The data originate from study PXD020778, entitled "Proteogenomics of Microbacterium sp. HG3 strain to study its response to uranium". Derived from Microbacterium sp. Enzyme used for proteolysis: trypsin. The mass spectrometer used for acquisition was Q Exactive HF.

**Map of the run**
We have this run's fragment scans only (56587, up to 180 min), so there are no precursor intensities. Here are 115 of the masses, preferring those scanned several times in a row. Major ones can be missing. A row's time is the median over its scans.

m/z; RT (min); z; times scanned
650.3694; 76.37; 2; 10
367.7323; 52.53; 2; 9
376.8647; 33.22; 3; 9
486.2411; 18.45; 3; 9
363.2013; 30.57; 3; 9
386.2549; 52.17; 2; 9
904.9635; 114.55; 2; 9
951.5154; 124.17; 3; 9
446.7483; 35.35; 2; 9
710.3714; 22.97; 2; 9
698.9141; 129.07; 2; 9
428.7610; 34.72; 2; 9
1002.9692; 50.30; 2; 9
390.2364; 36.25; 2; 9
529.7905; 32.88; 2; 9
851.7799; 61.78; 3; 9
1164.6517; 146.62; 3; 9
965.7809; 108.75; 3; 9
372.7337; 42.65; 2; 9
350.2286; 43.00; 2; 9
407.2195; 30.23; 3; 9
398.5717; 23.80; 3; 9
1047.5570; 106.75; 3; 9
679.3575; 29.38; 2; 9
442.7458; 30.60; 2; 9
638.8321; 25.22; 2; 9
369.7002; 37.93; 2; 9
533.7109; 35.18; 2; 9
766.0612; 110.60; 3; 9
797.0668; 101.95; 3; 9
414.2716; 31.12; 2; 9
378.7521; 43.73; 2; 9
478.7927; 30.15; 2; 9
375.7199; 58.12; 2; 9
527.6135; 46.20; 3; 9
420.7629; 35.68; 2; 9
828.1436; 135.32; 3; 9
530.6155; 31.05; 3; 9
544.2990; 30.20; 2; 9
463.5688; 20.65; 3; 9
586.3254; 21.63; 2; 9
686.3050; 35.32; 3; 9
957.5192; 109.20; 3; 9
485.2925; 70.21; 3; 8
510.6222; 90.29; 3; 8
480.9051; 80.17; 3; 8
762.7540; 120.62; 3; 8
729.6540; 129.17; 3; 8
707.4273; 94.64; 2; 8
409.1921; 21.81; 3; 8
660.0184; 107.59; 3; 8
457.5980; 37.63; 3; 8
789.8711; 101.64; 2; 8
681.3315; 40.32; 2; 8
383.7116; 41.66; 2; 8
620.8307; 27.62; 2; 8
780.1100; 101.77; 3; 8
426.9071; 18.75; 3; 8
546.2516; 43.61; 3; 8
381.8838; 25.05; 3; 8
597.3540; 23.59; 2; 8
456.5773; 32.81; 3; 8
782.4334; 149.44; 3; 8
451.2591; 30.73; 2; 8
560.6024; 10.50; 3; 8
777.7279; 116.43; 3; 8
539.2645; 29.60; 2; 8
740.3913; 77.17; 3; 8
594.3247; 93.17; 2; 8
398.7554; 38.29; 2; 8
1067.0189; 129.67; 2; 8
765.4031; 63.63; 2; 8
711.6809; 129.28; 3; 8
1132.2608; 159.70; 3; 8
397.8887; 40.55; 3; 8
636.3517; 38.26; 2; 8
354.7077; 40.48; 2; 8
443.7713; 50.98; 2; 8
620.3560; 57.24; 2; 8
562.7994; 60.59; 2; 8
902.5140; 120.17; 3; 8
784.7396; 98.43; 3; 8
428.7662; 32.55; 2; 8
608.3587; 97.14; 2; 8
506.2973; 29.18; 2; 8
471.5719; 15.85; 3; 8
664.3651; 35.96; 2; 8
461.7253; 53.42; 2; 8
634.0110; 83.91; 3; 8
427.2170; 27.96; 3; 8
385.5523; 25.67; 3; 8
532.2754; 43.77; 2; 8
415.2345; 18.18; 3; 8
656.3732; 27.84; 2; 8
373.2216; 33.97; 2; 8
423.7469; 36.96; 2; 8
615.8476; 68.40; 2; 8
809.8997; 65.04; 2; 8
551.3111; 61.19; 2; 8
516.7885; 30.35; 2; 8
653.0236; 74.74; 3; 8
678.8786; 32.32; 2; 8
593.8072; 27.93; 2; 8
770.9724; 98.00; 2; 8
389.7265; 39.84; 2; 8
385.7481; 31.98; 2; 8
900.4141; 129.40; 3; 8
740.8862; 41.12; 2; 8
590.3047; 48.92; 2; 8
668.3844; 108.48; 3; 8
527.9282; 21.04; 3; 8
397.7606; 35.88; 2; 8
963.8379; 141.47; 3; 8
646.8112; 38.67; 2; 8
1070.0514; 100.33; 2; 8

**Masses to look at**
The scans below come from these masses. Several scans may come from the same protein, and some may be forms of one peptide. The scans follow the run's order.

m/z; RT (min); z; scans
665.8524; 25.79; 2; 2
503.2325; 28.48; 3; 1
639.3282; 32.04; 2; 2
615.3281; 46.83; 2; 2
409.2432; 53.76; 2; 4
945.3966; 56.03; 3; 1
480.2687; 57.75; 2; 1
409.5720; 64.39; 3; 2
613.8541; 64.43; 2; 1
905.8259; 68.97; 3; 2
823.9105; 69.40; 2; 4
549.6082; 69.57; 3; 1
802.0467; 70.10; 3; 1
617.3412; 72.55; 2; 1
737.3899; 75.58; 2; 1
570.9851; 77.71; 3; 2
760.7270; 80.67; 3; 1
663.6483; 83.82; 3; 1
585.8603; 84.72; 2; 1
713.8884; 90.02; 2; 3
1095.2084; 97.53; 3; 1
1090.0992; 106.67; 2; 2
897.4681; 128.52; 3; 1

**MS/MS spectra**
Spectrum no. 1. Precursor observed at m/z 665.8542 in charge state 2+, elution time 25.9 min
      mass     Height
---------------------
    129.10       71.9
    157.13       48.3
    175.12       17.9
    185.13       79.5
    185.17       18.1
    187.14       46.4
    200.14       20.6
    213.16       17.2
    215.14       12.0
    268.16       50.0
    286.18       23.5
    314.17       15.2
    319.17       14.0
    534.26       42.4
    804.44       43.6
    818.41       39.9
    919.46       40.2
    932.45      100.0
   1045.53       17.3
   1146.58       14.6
What it could be:
1. ALTINGQVSQGSR | 0.90
Matched peaks: a2 at 157.13, y1 at 175.12, b2 at 185.13, LT-CO internal at 187.14, LT internal at 215.14, b3-H2O at 268.16, b3 at 286.18, y3 at 319.17, y5 at 534.26, y8 at 818.41, y9 at 932.45, y10 at 1045.53, y11 at 1146.58

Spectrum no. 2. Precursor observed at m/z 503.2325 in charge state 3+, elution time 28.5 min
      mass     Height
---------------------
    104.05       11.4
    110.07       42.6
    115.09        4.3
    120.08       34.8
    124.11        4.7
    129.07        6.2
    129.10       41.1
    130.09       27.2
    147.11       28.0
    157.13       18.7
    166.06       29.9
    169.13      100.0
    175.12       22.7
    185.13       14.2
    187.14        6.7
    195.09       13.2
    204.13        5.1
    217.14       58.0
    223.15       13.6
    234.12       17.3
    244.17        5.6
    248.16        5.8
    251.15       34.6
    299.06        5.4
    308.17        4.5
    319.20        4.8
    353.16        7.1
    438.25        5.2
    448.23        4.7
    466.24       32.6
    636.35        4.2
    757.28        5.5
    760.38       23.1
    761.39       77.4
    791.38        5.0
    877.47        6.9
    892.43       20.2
What it could be: no reliable match

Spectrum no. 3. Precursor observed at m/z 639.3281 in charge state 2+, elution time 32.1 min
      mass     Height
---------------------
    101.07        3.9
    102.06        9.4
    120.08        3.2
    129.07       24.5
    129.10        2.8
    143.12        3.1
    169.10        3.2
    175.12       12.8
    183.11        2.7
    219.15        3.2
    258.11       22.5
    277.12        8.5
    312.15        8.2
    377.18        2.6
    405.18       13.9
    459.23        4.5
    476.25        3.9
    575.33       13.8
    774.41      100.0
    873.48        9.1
What it could be:
1. GAEFVPATTAASR | 0.90
Matched peaks: a2 at 101.07, imm(E) at 102.06, imm(F) at 120.08, b2 at 129.07, PA internal at 169.10, y1 at 175.12, b3 at 258.11, EF internal at 277.12, a4 at 377.18, b4 at 405.18, y8 at 774.41, y9 at 873.48

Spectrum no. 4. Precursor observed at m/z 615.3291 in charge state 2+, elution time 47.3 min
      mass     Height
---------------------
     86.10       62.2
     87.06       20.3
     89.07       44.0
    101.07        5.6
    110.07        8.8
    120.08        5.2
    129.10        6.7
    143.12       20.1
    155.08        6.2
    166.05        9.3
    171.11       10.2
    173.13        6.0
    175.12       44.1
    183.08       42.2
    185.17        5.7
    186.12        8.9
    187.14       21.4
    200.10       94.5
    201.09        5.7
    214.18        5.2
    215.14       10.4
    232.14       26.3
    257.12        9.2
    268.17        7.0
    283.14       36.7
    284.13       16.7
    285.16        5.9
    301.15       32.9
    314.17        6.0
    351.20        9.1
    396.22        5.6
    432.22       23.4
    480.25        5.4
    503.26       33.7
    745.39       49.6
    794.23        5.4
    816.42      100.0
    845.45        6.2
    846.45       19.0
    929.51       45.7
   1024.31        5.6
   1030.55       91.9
What it could be:
1. AQTLAELAAEGR | 0.99
Matched peaks: imm(L/I) at 86.10, imm(Q) at 101.07, y1 at 175.12, b2-NH3 at 183.08, TL-CO internal at 187.14, b2 at 200.10, AE internal at 201.09, TL internal at 215.14, y2 at 232.14, b3-H2O at 283.14, b3-NH3 at 284.13, b3 at 301.15, LAE internal at 314.17, b4-H2O at 396.22, y4 at 432.22, y5 at 503.26, y7 at 745.39, y8 at 816.42, y9 at 929.51, y10 at 1030.55

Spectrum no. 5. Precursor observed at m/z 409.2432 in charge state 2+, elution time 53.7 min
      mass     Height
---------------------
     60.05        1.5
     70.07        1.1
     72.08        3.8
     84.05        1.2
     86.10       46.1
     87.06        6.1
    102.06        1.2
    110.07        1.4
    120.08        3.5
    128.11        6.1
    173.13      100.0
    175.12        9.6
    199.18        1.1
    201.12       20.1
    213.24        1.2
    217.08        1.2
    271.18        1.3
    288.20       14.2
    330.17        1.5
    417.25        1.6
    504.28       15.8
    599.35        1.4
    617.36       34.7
What it could be:
1. SILSELR | 0.99
Matched peaks: imm(S) at 60.05, imm(E-H2O) at 84.05, imm(L/I) at 86.10, imm(E) at 102.06, a2 at 173.13, y1 at 175.12, b2 at 201.12, SE internal at 217.08, y2-NH3 at 271.18, y2 at 288.20, LSE internal at 330.17, y3 at 417.25, y4 at 504.28, y5-H2O at 599.35, y5 at 617.36

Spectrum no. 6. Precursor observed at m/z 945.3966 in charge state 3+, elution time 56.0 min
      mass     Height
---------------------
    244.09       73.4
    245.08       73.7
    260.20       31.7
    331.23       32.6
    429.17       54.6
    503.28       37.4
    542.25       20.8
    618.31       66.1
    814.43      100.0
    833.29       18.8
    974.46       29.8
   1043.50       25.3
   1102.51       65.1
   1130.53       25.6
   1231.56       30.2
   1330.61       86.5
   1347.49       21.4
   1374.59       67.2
What it could be:
1. SSGGQDDADAEDQAIDESNDPVDGDAKL | 0.90
Matched peaks: QD internal at 244.09, ED internal at 245.08, y2 at 260.20, y3 at 331.23, y5 at 503.28, y6 at 618.31, y8 at 814.43, b9 at 833.29, y10 at 1043.50, y11 at 1130.53, b14 at 1347.49, y13 at 1374.59

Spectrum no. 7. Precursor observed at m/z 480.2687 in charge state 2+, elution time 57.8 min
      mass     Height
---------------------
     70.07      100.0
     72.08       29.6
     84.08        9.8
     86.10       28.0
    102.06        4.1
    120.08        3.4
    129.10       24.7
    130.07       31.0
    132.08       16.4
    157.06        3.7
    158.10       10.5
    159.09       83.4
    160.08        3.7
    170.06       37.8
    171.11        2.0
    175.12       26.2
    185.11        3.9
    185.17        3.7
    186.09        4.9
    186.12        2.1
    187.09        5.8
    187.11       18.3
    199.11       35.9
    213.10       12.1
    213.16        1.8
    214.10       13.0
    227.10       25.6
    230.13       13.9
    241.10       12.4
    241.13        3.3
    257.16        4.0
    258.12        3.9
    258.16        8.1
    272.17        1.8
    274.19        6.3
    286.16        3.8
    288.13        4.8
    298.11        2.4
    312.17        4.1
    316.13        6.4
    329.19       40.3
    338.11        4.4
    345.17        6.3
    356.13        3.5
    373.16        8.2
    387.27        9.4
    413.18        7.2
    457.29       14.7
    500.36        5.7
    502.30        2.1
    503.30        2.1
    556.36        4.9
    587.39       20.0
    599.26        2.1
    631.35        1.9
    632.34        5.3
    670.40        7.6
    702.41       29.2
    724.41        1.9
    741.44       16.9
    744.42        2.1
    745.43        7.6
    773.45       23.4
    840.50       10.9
What it could be:
1. WADSLIVR | 0.99
From: DUF1349 domain-containing protein (MLI01_11260, A0A4Y4B367, Microbacterium maritypicum)
Matched peaks: imm(V) at 72.08, imm(L/I) at 86.10, imm(W) at 159.09, y1 at 175.12, a2 at 230.13, y2-NH3 at 257.16, b2 at 258.12, y2 at 274.19, y3 at 387.27, y4 at 500.36, y5 at 587.39, y6 at 702.41, y7 at 773.45

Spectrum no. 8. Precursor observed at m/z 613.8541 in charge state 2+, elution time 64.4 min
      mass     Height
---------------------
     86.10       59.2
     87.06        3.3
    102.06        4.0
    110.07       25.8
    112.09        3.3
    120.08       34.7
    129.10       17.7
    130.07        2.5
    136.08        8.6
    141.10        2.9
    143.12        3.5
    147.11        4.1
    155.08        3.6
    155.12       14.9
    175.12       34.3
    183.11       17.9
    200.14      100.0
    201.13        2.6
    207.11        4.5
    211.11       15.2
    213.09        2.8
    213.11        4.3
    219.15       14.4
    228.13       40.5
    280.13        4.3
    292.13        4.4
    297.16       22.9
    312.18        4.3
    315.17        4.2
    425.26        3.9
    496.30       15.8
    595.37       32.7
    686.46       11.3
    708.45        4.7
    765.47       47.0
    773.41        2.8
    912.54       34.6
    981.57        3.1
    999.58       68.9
What it could be:
1. NLSFGIVALHR | 0.99
From: Demethylmenaquinone methyltransferase (menG, A0A147EY98, Microbacterium testaceum)
Matched peaks: imm(L/I) at 86.10, a1 at 87.06, imm(H) at 110.07, imm(R-NH3) at 112.09, imm(F) at 120.08, y1 at 175.12, LS-H2O internal at 183.11, a2 at 200.14, LS internal at 201.13, b2-NH3 at 211.11, b2 at 228.13, SFG internal at 292.13, b3-H2O at 297.16, y2 at 312.18, b3 at 315.17, y3 at 425.26, y4 at 496.30, y5 at 595.37, y6 at 708.45, y7 at 765.47, y8 at 912.54, y9-H2O at 981.57, y9 at 999.58

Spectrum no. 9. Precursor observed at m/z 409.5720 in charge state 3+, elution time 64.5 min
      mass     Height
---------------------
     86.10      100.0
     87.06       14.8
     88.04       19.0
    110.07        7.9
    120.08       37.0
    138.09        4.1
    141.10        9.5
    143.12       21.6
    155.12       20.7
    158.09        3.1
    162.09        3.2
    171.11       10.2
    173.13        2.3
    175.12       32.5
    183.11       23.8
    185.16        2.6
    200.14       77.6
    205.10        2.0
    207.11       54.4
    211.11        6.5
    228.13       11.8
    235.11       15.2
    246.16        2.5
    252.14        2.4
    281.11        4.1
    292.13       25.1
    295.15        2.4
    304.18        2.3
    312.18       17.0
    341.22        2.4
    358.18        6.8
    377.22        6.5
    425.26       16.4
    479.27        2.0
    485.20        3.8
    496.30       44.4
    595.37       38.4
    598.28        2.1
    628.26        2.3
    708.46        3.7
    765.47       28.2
Same neutral mass as scan 8, at another charge and at about the same time. Shared peaks include that scan's b2, y1, y2, y3, y4, y5, y6 and y7.
What it could be:
1. NLSFGIVALHR | 0.99
From: Demethylmenaquinone methyltransferase (menG, A0A147EY98, Microbacterium testaceum)
Matched peaks: imm(L/I) at 86.10, a1 at 87.06, imm(H) at 110.07, imm(F) at 120.08, GI-CO internal at 143.12, y1-NH3 at 158.09, GI internal at 171.11, y1 at 175.12, a2 at 200.14, FG internal at 205.10, SF-CO internal at 207.11, b2-NH3 at 211.11, b2 at 228.13, SF internal at 235.11, SFG internal at 292.13, y2-NH3 at 295.15, y2 at 312.18, GIVA internal at 341.22, y3 at 425.26, y4-NH3 at 479.27, y4 at 496.30, y5 at 595.37, y6 at 708.46, y7 at 765.47

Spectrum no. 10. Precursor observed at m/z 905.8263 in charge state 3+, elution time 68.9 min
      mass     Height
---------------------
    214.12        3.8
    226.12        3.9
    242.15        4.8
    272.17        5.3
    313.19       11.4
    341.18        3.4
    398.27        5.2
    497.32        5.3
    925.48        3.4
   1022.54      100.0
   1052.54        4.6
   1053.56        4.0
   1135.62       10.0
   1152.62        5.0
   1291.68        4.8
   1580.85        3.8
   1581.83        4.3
What it could be:
1. GLAALGFGHVEVGTVTAIPQEGNPKPR | 0.90
Matched peaks: PQ internal at 226.12, b3 at 242.15, y2 at 272.17, b4 at 313.19, y4 at 497.32, y8 at 925.48, y9 at 1022.54, b11 at 1052.54, y10 at 1135.62, b14-H2O at 1291.68, b17 at 1580.85

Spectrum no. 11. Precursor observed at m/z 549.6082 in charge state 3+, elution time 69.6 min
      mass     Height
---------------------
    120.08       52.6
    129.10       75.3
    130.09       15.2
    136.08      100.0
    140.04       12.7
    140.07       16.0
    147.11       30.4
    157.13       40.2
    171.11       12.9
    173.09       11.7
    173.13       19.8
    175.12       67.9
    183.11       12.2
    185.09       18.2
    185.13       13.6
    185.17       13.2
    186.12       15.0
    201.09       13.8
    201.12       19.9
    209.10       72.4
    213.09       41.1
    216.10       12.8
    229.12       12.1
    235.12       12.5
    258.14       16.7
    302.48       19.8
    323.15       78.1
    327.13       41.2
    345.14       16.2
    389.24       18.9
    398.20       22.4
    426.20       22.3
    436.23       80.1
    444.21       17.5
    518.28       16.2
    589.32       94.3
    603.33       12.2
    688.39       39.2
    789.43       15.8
What it could be:
1. ETNVLDDATVAELEK | 0.99
Matched peaks: y1-H2O at 129.10, y1-NH3 at 130.09, y1 at 147.11, b2-H2O at 213.09, y2-H2O at 258.14, b3-H2O at 327.13, b3 at 345.14, y3 at 389.24, b4-H2O at 426.20, b4 at 444.21, y4 at 518.28, y5 at 589.32, y6 at 688.39, y7 at 789.43

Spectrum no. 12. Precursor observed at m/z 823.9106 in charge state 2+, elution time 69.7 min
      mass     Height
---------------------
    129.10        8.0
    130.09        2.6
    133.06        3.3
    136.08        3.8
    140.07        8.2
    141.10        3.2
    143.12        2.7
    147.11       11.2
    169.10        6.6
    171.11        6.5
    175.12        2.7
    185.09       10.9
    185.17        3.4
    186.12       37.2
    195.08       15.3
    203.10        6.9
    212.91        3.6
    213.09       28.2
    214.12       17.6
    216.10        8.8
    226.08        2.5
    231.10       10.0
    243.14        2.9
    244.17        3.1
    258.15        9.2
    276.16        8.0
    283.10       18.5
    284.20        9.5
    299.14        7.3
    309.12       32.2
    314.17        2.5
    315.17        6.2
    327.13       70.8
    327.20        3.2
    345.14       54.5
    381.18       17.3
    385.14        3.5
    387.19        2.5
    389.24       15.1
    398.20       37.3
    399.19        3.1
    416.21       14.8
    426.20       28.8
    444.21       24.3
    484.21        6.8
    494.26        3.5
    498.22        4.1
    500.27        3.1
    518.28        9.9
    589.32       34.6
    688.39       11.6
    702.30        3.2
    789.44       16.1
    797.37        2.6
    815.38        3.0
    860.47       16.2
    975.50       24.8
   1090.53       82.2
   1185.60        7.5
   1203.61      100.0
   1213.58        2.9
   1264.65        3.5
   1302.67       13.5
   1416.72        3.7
The same neutral mass as scan 11, at another charge and at about the same time. Recurring here: scan 11's b3, b4, y1, y3, y4, y5, y6 and y7.
What it could be:
1. ETNVLDDATVAELEK | 0.99
Matched peaks: y1-H2O at 129.10, y1-NH3 at 130.09, VA-CO internal at 143.12, y1 at 147.11, VA internal at 171.11, NV-CO internal at 186.12, a2 at 203.10, b2-H2O at 213.09, NV internal at 214.12, TN internal at 216.10, b2 at 231.10, EL internal at 243.14, y2-H2O at 258.15, y2 at 276.16, AEL internal at 314.17, TNV internal at 315.17, b3-H2O at 327.13, NVL internal at 327.20, b3 at 345.14, DATV internal at 387.19, y3 at 389.24, a4 at 416.21, b4-H2O at 426.20, b4 at 444.21, y4-H2O at 500.27, y4 at 518.28, y5 at 589.32, y6 at 688.39, y7 at 789.44, y8 at 860.47, y9 at 975.50, y10 at 1090.53, y11-H2O at 1185.60, y11 at 1203.61, y12 at 1302.67, y13 at 1416.72

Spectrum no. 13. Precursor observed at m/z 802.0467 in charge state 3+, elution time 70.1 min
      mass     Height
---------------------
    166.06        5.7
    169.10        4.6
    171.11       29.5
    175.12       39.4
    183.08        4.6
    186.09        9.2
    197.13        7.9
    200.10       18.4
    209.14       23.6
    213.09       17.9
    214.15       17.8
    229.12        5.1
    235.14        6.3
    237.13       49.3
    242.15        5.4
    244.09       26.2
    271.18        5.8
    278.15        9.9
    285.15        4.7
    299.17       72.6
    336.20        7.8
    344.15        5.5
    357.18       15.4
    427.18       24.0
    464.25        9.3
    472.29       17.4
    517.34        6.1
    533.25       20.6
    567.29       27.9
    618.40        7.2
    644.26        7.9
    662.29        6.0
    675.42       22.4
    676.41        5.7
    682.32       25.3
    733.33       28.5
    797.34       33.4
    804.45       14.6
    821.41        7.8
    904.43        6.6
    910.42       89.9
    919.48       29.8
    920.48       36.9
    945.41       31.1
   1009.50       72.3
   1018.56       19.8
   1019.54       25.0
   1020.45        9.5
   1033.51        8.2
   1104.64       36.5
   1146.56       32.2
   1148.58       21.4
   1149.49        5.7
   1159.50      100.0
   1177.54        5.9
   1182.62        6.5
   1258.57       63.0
What it could be:
1. RFNDEAPDVDVHVLDDFSTGR | 0.99
Matched peaks: AP internal at 169.10, y1 at 175.12, VH-CO internal at 209.14, PD internal at 213.09, LD internal at 229.12, VH internal at 237.13, VHV internal at 336.20, PDVD internal at 427.18, b4 at 533.25, y5 at 567.29, b5 at 662.29, y6 at 682.32, b6 at 733.33, y7 at 797.34, y8 at 910.42, b8 at 945.41, y9 at 1009.50, y10 at 1146.56, b10 at 1159.50, b11 at 1258.57

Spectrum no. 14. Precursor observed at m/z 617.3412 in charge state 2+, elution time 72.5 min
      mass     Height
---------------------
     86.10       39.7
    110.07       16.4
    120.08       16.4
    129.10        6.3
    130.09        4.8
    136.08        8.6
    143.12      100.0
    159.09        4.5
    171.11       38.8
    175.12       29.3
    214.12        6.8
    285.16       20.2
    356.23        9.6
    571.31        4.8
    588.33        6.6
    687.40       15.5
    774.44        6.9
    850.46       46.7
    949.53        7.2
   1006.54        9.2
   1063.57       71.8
What it could be:
1. AVGGVYVNWIR | 0.99
Matched peaks: imm(L/I) at 86.10, imm(Y) at 136.08, a2 at 143.12, imm(W) at 159.09, b2 at 171.11, y1 at 175.12, VN internal at 214.12, b4 at 285.16, y4 at 588.33, y5 at 687.40, y6 at 850.46, y7 at 949.53, y9 at 1063.57

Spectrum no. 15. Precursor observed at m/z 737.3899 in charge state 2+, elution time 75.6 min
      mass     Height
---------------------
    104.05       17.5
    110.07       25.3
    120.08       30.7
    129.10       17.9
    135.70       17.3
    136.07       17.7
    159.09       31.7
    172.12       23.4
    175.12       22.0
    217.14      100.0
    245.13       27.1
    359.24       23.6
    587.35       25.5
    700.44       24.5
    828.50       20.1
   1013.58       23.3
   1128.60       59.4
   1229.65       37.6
What it could be:
1. MLTDNAQLLDIAR | 0.99
Matched peaks: imm(M) at 104.05, y1 at 175.12, a2 at 217.14, b2 at 245.13, y3 at 359.24, y5 at 587.35, y6 at 700.44, y7 at 828.50, y9 at 1013.58, y10 at 1128.60, y11 at 1229.65

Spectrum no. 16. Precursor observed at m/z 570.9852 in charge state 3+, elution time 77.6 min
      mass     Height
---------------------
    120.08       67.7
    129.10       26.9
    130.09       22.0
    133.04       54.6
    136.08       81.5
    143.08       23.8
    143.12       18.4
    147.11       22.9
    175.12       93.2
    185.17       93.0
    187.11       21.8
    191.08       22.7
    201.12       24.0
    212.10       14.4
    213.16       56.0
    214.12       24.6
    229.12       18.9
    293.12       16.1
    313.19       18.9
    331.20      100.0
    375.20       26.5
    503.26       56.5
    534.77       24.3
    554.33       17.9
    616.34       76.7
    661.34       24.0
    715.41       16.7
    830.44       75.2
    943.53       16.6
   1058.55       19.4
What it could be:
1. VIAAAAGVDIDVLQAER | 0.99
Matched peaks: AA internal at 143.08, y1 at 175.12, a2 at 185.17, DI-CO internal at 201.12, b2 at 213.16, AAA internal at 214.12, DI internal at 229.12, LQA internal at 313.19, y3 at 375.20, y4 at 503.26, b7 at 554.33, y5 at 616.34, y6 at 715.41, y7 at 830.44, y8 at 943.53, y9 at 1058.55

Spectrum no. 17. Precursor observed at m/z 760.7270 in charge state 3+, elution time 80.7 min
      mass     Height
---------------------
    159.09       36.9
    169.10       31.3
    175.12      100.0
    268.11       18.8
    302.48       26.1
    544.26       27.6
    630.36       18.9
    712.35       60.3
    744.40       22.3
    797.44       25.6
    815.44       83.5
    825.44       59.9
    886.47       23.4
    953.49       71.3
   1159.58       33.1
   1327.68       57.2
What it could be:
1. SRWNPAIQPASWAANGLLGDR | 0.99
Matched peaks: imm(W) at 159.09, PA internal at 169.10, y1 at 175.12, b4 at 544.26, y6 at 630.36, b6 at 712.35, y7 at 744.40, a7 at 797.44, y8 at 815.44, b7 at 825.44, y9 at 886.47, b8 at 953.49, y11 at 1159.58, y13 at 1327.68

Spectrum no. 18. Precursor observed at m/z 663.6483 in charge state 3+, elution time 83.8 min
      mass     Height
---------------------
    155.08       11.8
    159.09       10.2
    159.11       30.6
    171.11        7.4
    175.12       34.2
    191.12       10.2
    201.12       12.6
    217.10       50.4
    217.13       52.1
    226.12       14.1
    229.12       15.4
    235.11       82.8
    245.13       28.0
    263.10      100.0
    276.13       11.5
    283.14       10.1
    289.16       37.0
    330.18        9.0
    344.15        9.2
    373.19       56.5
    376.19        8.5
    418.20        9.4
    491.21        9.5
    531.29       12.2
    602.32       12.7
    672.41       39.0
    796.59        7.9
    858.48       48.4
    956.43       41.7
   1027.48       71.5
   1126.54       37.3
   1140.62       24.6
What it could be:
1. FDLDPFQVAGC[Carbamidomethyl]HALEGGR | 0.99
Matched peaks: VA internal at 171.11, y1 at 175.12, DL-CO internal at 201.12, PF-CO internal at 217.13, DL internal at 229.12, a2 at 235.11, PF internal at 245.13, b2 at 263.10, FQ internal at 276.13, y3 at 289.16, PFQ internal at 373.19, b3 at 376.19, y4 at 418.20, b4 at 491.21, y5 at 531.29, y6 at 602.32, y9 at 956.43, y10 at 1027.48, y11 at 1126.54

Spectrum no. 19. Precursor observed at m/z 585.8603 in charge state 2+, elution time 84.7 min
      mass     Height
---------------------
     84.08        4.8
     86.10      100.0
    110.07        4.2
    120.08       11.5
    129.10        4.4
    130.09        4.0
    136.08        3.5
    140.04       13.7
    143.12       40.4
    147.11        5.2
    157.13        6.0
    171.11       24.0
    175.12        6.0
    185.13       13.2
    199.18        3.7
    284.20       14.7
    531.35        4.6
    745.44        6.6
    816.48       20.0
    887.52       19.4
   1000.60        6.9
What it could be:
1. GILAAVDGTLLK | 0.99
Matched peaks: imm(K-NH3) at 84.08, imm(L/I) at 86.10, y1-H2O at 129.10, y1-NH3 at 130.09, a2 at 143.12, y1 at 147.11, LA-CO internal at 157.13, b2 at 171.11, LA internal at 185.13, b3 at 284.20, y5 at 531.35, y7 at 745.44, y8 at 816.48, y9 at 887.52, y10 at 1000.60

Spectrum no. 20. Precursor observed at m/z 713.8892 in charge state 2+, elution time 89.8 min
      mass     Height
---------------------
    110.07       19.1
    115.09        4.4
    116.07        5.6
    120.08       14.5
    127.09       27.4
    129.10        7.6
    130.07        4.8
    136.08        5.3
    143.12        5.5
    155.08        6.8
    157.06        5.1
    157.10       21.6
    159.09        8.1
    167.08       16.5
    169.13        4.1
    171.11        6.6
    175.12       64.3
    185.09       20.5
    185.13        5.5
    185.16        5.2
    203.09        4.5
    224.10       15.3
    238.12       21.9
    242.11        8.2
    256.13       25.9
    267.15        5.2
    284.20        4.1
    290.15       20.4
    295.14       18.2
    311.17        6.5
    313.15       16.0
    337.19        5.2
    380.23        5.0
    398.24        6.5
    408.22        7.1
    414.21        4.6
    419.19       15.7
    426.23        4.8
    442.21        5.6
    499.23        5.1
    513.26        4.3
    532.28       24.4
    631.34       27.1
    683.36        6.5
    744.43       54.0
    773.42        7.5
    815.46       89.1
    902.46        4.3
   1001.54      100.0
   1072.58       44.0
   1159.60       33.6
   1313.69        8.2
What it could be:
1. IGPSAWALVIEDR | 0.99
From: Uncharacterized protein (RSA3_08825, A0A147F7V1, Microbacterium testaceum)
Matched peaks: GP-CO internal at 127.09, a2 at 143.12, GP internal at 155.08, PS-CO internal at 157.10, imm(W) at 159.09, PS-H2O internal at 167.08, b2 at 171.11, y1 at 175.12, PS internal at 185.09, AL internal at 185.13, GPS-H2O internal at 224.10, PSA-H2O internal at 238.12, GPS internal at 242.11, PSA internal at 256.13, ALV internal at 284.20, y2 at 290.15, GPSA internal at 313.15, b4-H2O at 337.19, b5-H2O at 408.22, y3 at 419.19, PSAW internal at 442.21, y4 at 532.28, y5 at 631.34, b7 at 683.36, y6 at 744.43, y7 at 815.46, y8 at 1001.54, y9 at 1072.58, y10 at 1159.60, y12 at 1313.69

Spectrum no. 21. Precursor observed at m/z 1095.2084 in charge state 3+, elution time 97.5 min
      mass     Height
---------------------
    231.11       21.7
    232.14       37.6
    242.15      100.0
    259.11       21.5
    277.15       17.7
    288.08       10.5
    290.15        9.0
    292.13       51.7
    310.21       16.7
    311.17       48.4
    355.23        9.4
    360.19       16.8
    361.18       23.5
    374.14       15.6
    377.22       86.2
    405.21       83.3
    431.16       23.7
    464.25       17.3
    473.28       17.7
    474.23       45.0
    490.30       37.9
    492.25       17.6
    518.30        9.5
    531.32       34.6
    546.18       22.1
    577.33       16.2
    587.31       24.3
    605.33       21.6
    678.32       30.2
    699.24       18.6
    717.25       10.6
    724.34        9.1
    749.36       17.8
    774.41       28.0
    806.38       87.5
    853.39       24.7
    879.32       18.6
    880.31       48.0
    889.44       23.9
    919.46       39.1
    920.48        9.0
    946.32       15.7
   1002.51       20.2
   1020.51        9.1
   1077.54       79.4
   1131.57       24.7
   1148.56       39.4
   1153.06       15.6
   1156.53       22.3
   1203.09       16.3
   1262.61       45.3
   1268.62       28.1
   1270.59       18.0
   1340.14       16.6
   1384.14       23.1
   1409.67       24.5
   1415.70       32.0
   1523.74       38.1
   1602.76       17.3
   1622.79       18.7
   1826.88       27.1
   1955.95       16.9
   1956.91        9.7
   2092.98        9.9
What it could be:
1. LGAYLSPGTTVMHEGFVNFNAGTLGASMVEGR | 0.90
From: 2,3,4,5-tetrahydropyridine-2,6-dicarboxylate N-succinyltransferase (dapD, A0AAD3ZZT7, Microbacterium maritypicum)
Matched peaks: y2 at 232.14, b3 at 242.15, YL internal at 277.15, GAY internal at 292.13, y3 at 361.18, a4 at 377.22, b4 at 405.21, a5 at 490.30, b5 at 518.30, a6 at 577.33, b6-H2O at 587.31, b6 at 605.33, y6 at 678.32, y7 at 749.36, y8 at 806.38, y9 at 919.46, y10-H2O at 1002.51, y10 at 1020.51, y11 at 1077.54, y12-NH3 at 1131.57, y12 at 1148.56, y22-H2O++ at 1153.06, y13 at 1262.61, y26++ at 1340.14, y14 at 1409.67, y15 at 1523.74, y16 at 1622.79, y18 at 1826.88, y19 at 1955.95, y20 at 2092.98

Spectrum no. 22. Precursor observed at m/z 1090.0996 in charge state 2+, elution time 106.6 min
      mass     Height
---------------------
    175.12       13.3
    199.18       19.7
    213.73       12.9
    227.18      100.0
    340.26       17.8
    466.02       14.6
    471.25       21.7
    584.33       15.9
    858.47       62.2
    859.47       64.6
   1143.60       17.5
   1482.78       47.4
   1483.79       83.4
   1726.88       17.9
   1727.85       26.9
What it could be:
1. LLILDEPLEAVDPVSGETIR | 0.90
From: ABC transporter ATP-binding protein (PWF71_03725, A0AAJ5VCL7, Microbacterium maritypicum)
Matched peaks: y1 at 175.12, a2 at 199.18, b2 at 227.18, b3 at 340.26, ILDE internal at 471.25, y8 at 858.47, y8 13C at 859.47, y11 at 1143.60, y14 at 1482.78, y14 13C at 1483.79

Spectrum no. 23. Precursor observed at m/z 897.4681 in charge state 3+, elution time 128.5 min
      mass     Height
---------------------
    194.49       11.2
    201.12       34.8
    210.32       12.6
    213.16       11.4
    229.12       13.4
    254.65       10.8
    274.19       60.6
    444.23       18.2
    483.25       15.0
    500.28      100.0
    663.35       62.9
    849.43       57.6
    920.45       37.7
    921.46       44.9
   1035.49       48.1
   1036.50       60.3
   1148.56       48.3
What it could be:
1. TVWGIGLTTIAGDGTVLDAWYPEVR | 0.90
From: 2,3,4,5-tetrahydropyridine-2,6-dicarboxylate N-succinyltransferase (dapD, A0AAD3ZZT7, Microbacterium maritypicum)
Matched peaks: b2 at 201.12, VL internal at 213.16, LD internal at 229.12, y2 at 274.19, b4 at 444.23, y4 at 500.28, y5 at 663.35, y6 at 849.43, y7 at 920.45, y8 at 1035.49, y8 13C at 1036.50, y9 at 1148.56

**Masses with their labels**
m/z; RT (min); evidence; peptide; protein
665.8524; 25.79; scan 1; ALTINGQVSQGSR; -
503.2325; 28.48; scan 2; unlabelled; -
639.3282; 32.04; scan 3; GAEFVPATTAASR; -
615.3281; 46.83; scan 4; AQTLAELAAEGR; -
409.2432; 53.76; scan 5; SILSELR; -
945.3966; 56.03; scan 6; SSGGQDDADAEDQAIDESNDPVDGDAKL; -
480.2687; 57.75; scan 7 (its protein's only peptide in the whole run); WADSLIVR; DUF1349 domain-containing protein (A0A4Y4B367) (rests on one peptide)
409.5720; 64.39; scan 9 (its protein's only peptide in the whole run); NLSFGIVALHR; menG (rests on one peptide)
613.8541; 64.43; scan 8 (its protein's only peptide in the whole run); NLSFGIVALHR; menG (rests on one peptide)
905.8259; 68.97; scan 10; GLAALGFGHVEVGTVTAIPQEGNPKPR; -
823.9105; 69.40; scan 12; ETNVLDDATVAELEK; -
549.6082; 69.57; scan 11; ETNVLDDATVAELEK; -
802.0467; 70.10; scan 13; RFNDEAPDVDVHVLDDFSTGR; -
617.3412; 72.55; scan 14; AVGGVYVNWIR; -
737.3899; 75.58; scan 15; MLTDNAQLLDIAR; -
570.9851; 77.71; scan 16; VIAAAAGVDIDVLQAER; -
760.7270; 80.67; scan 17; SRWNPAIQPASWAANGLLGDR; -
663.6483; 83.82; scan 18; FDLDPFQVAGC[Carbamidomethyl]HALEGGR; -
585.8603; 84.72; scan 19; GILAAVDGTLLK; -
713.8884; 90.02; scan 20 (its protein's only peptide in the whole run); IGPSAWALVIEDR; Uncharacterized protein (A0A147F7V1) (rests on one peptide)
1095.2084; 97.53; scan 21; LGAYLSPGTTVMHEGFVNFNAGTLGASMVEGR; dapD
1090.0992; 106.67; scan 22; LLILDEPLEAVDPVSGETIR; ABC transporter ATP-binding protein (A0AAJ5VCL7)
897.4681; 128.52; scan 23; TVWGIGLTTIAGDGTVLDAWYPEVR; dapD

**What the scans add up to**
- Scans 21 and 23: 2 peptides of 2,3,4,5-tetrahydropyridine-2,6-dicarboxylate N-succinyltransferase (dapD, A0AAD3ZZT7, Microbacterium maritypicum). These scans cover residues 6-30 and 163-194 of its 317 residues.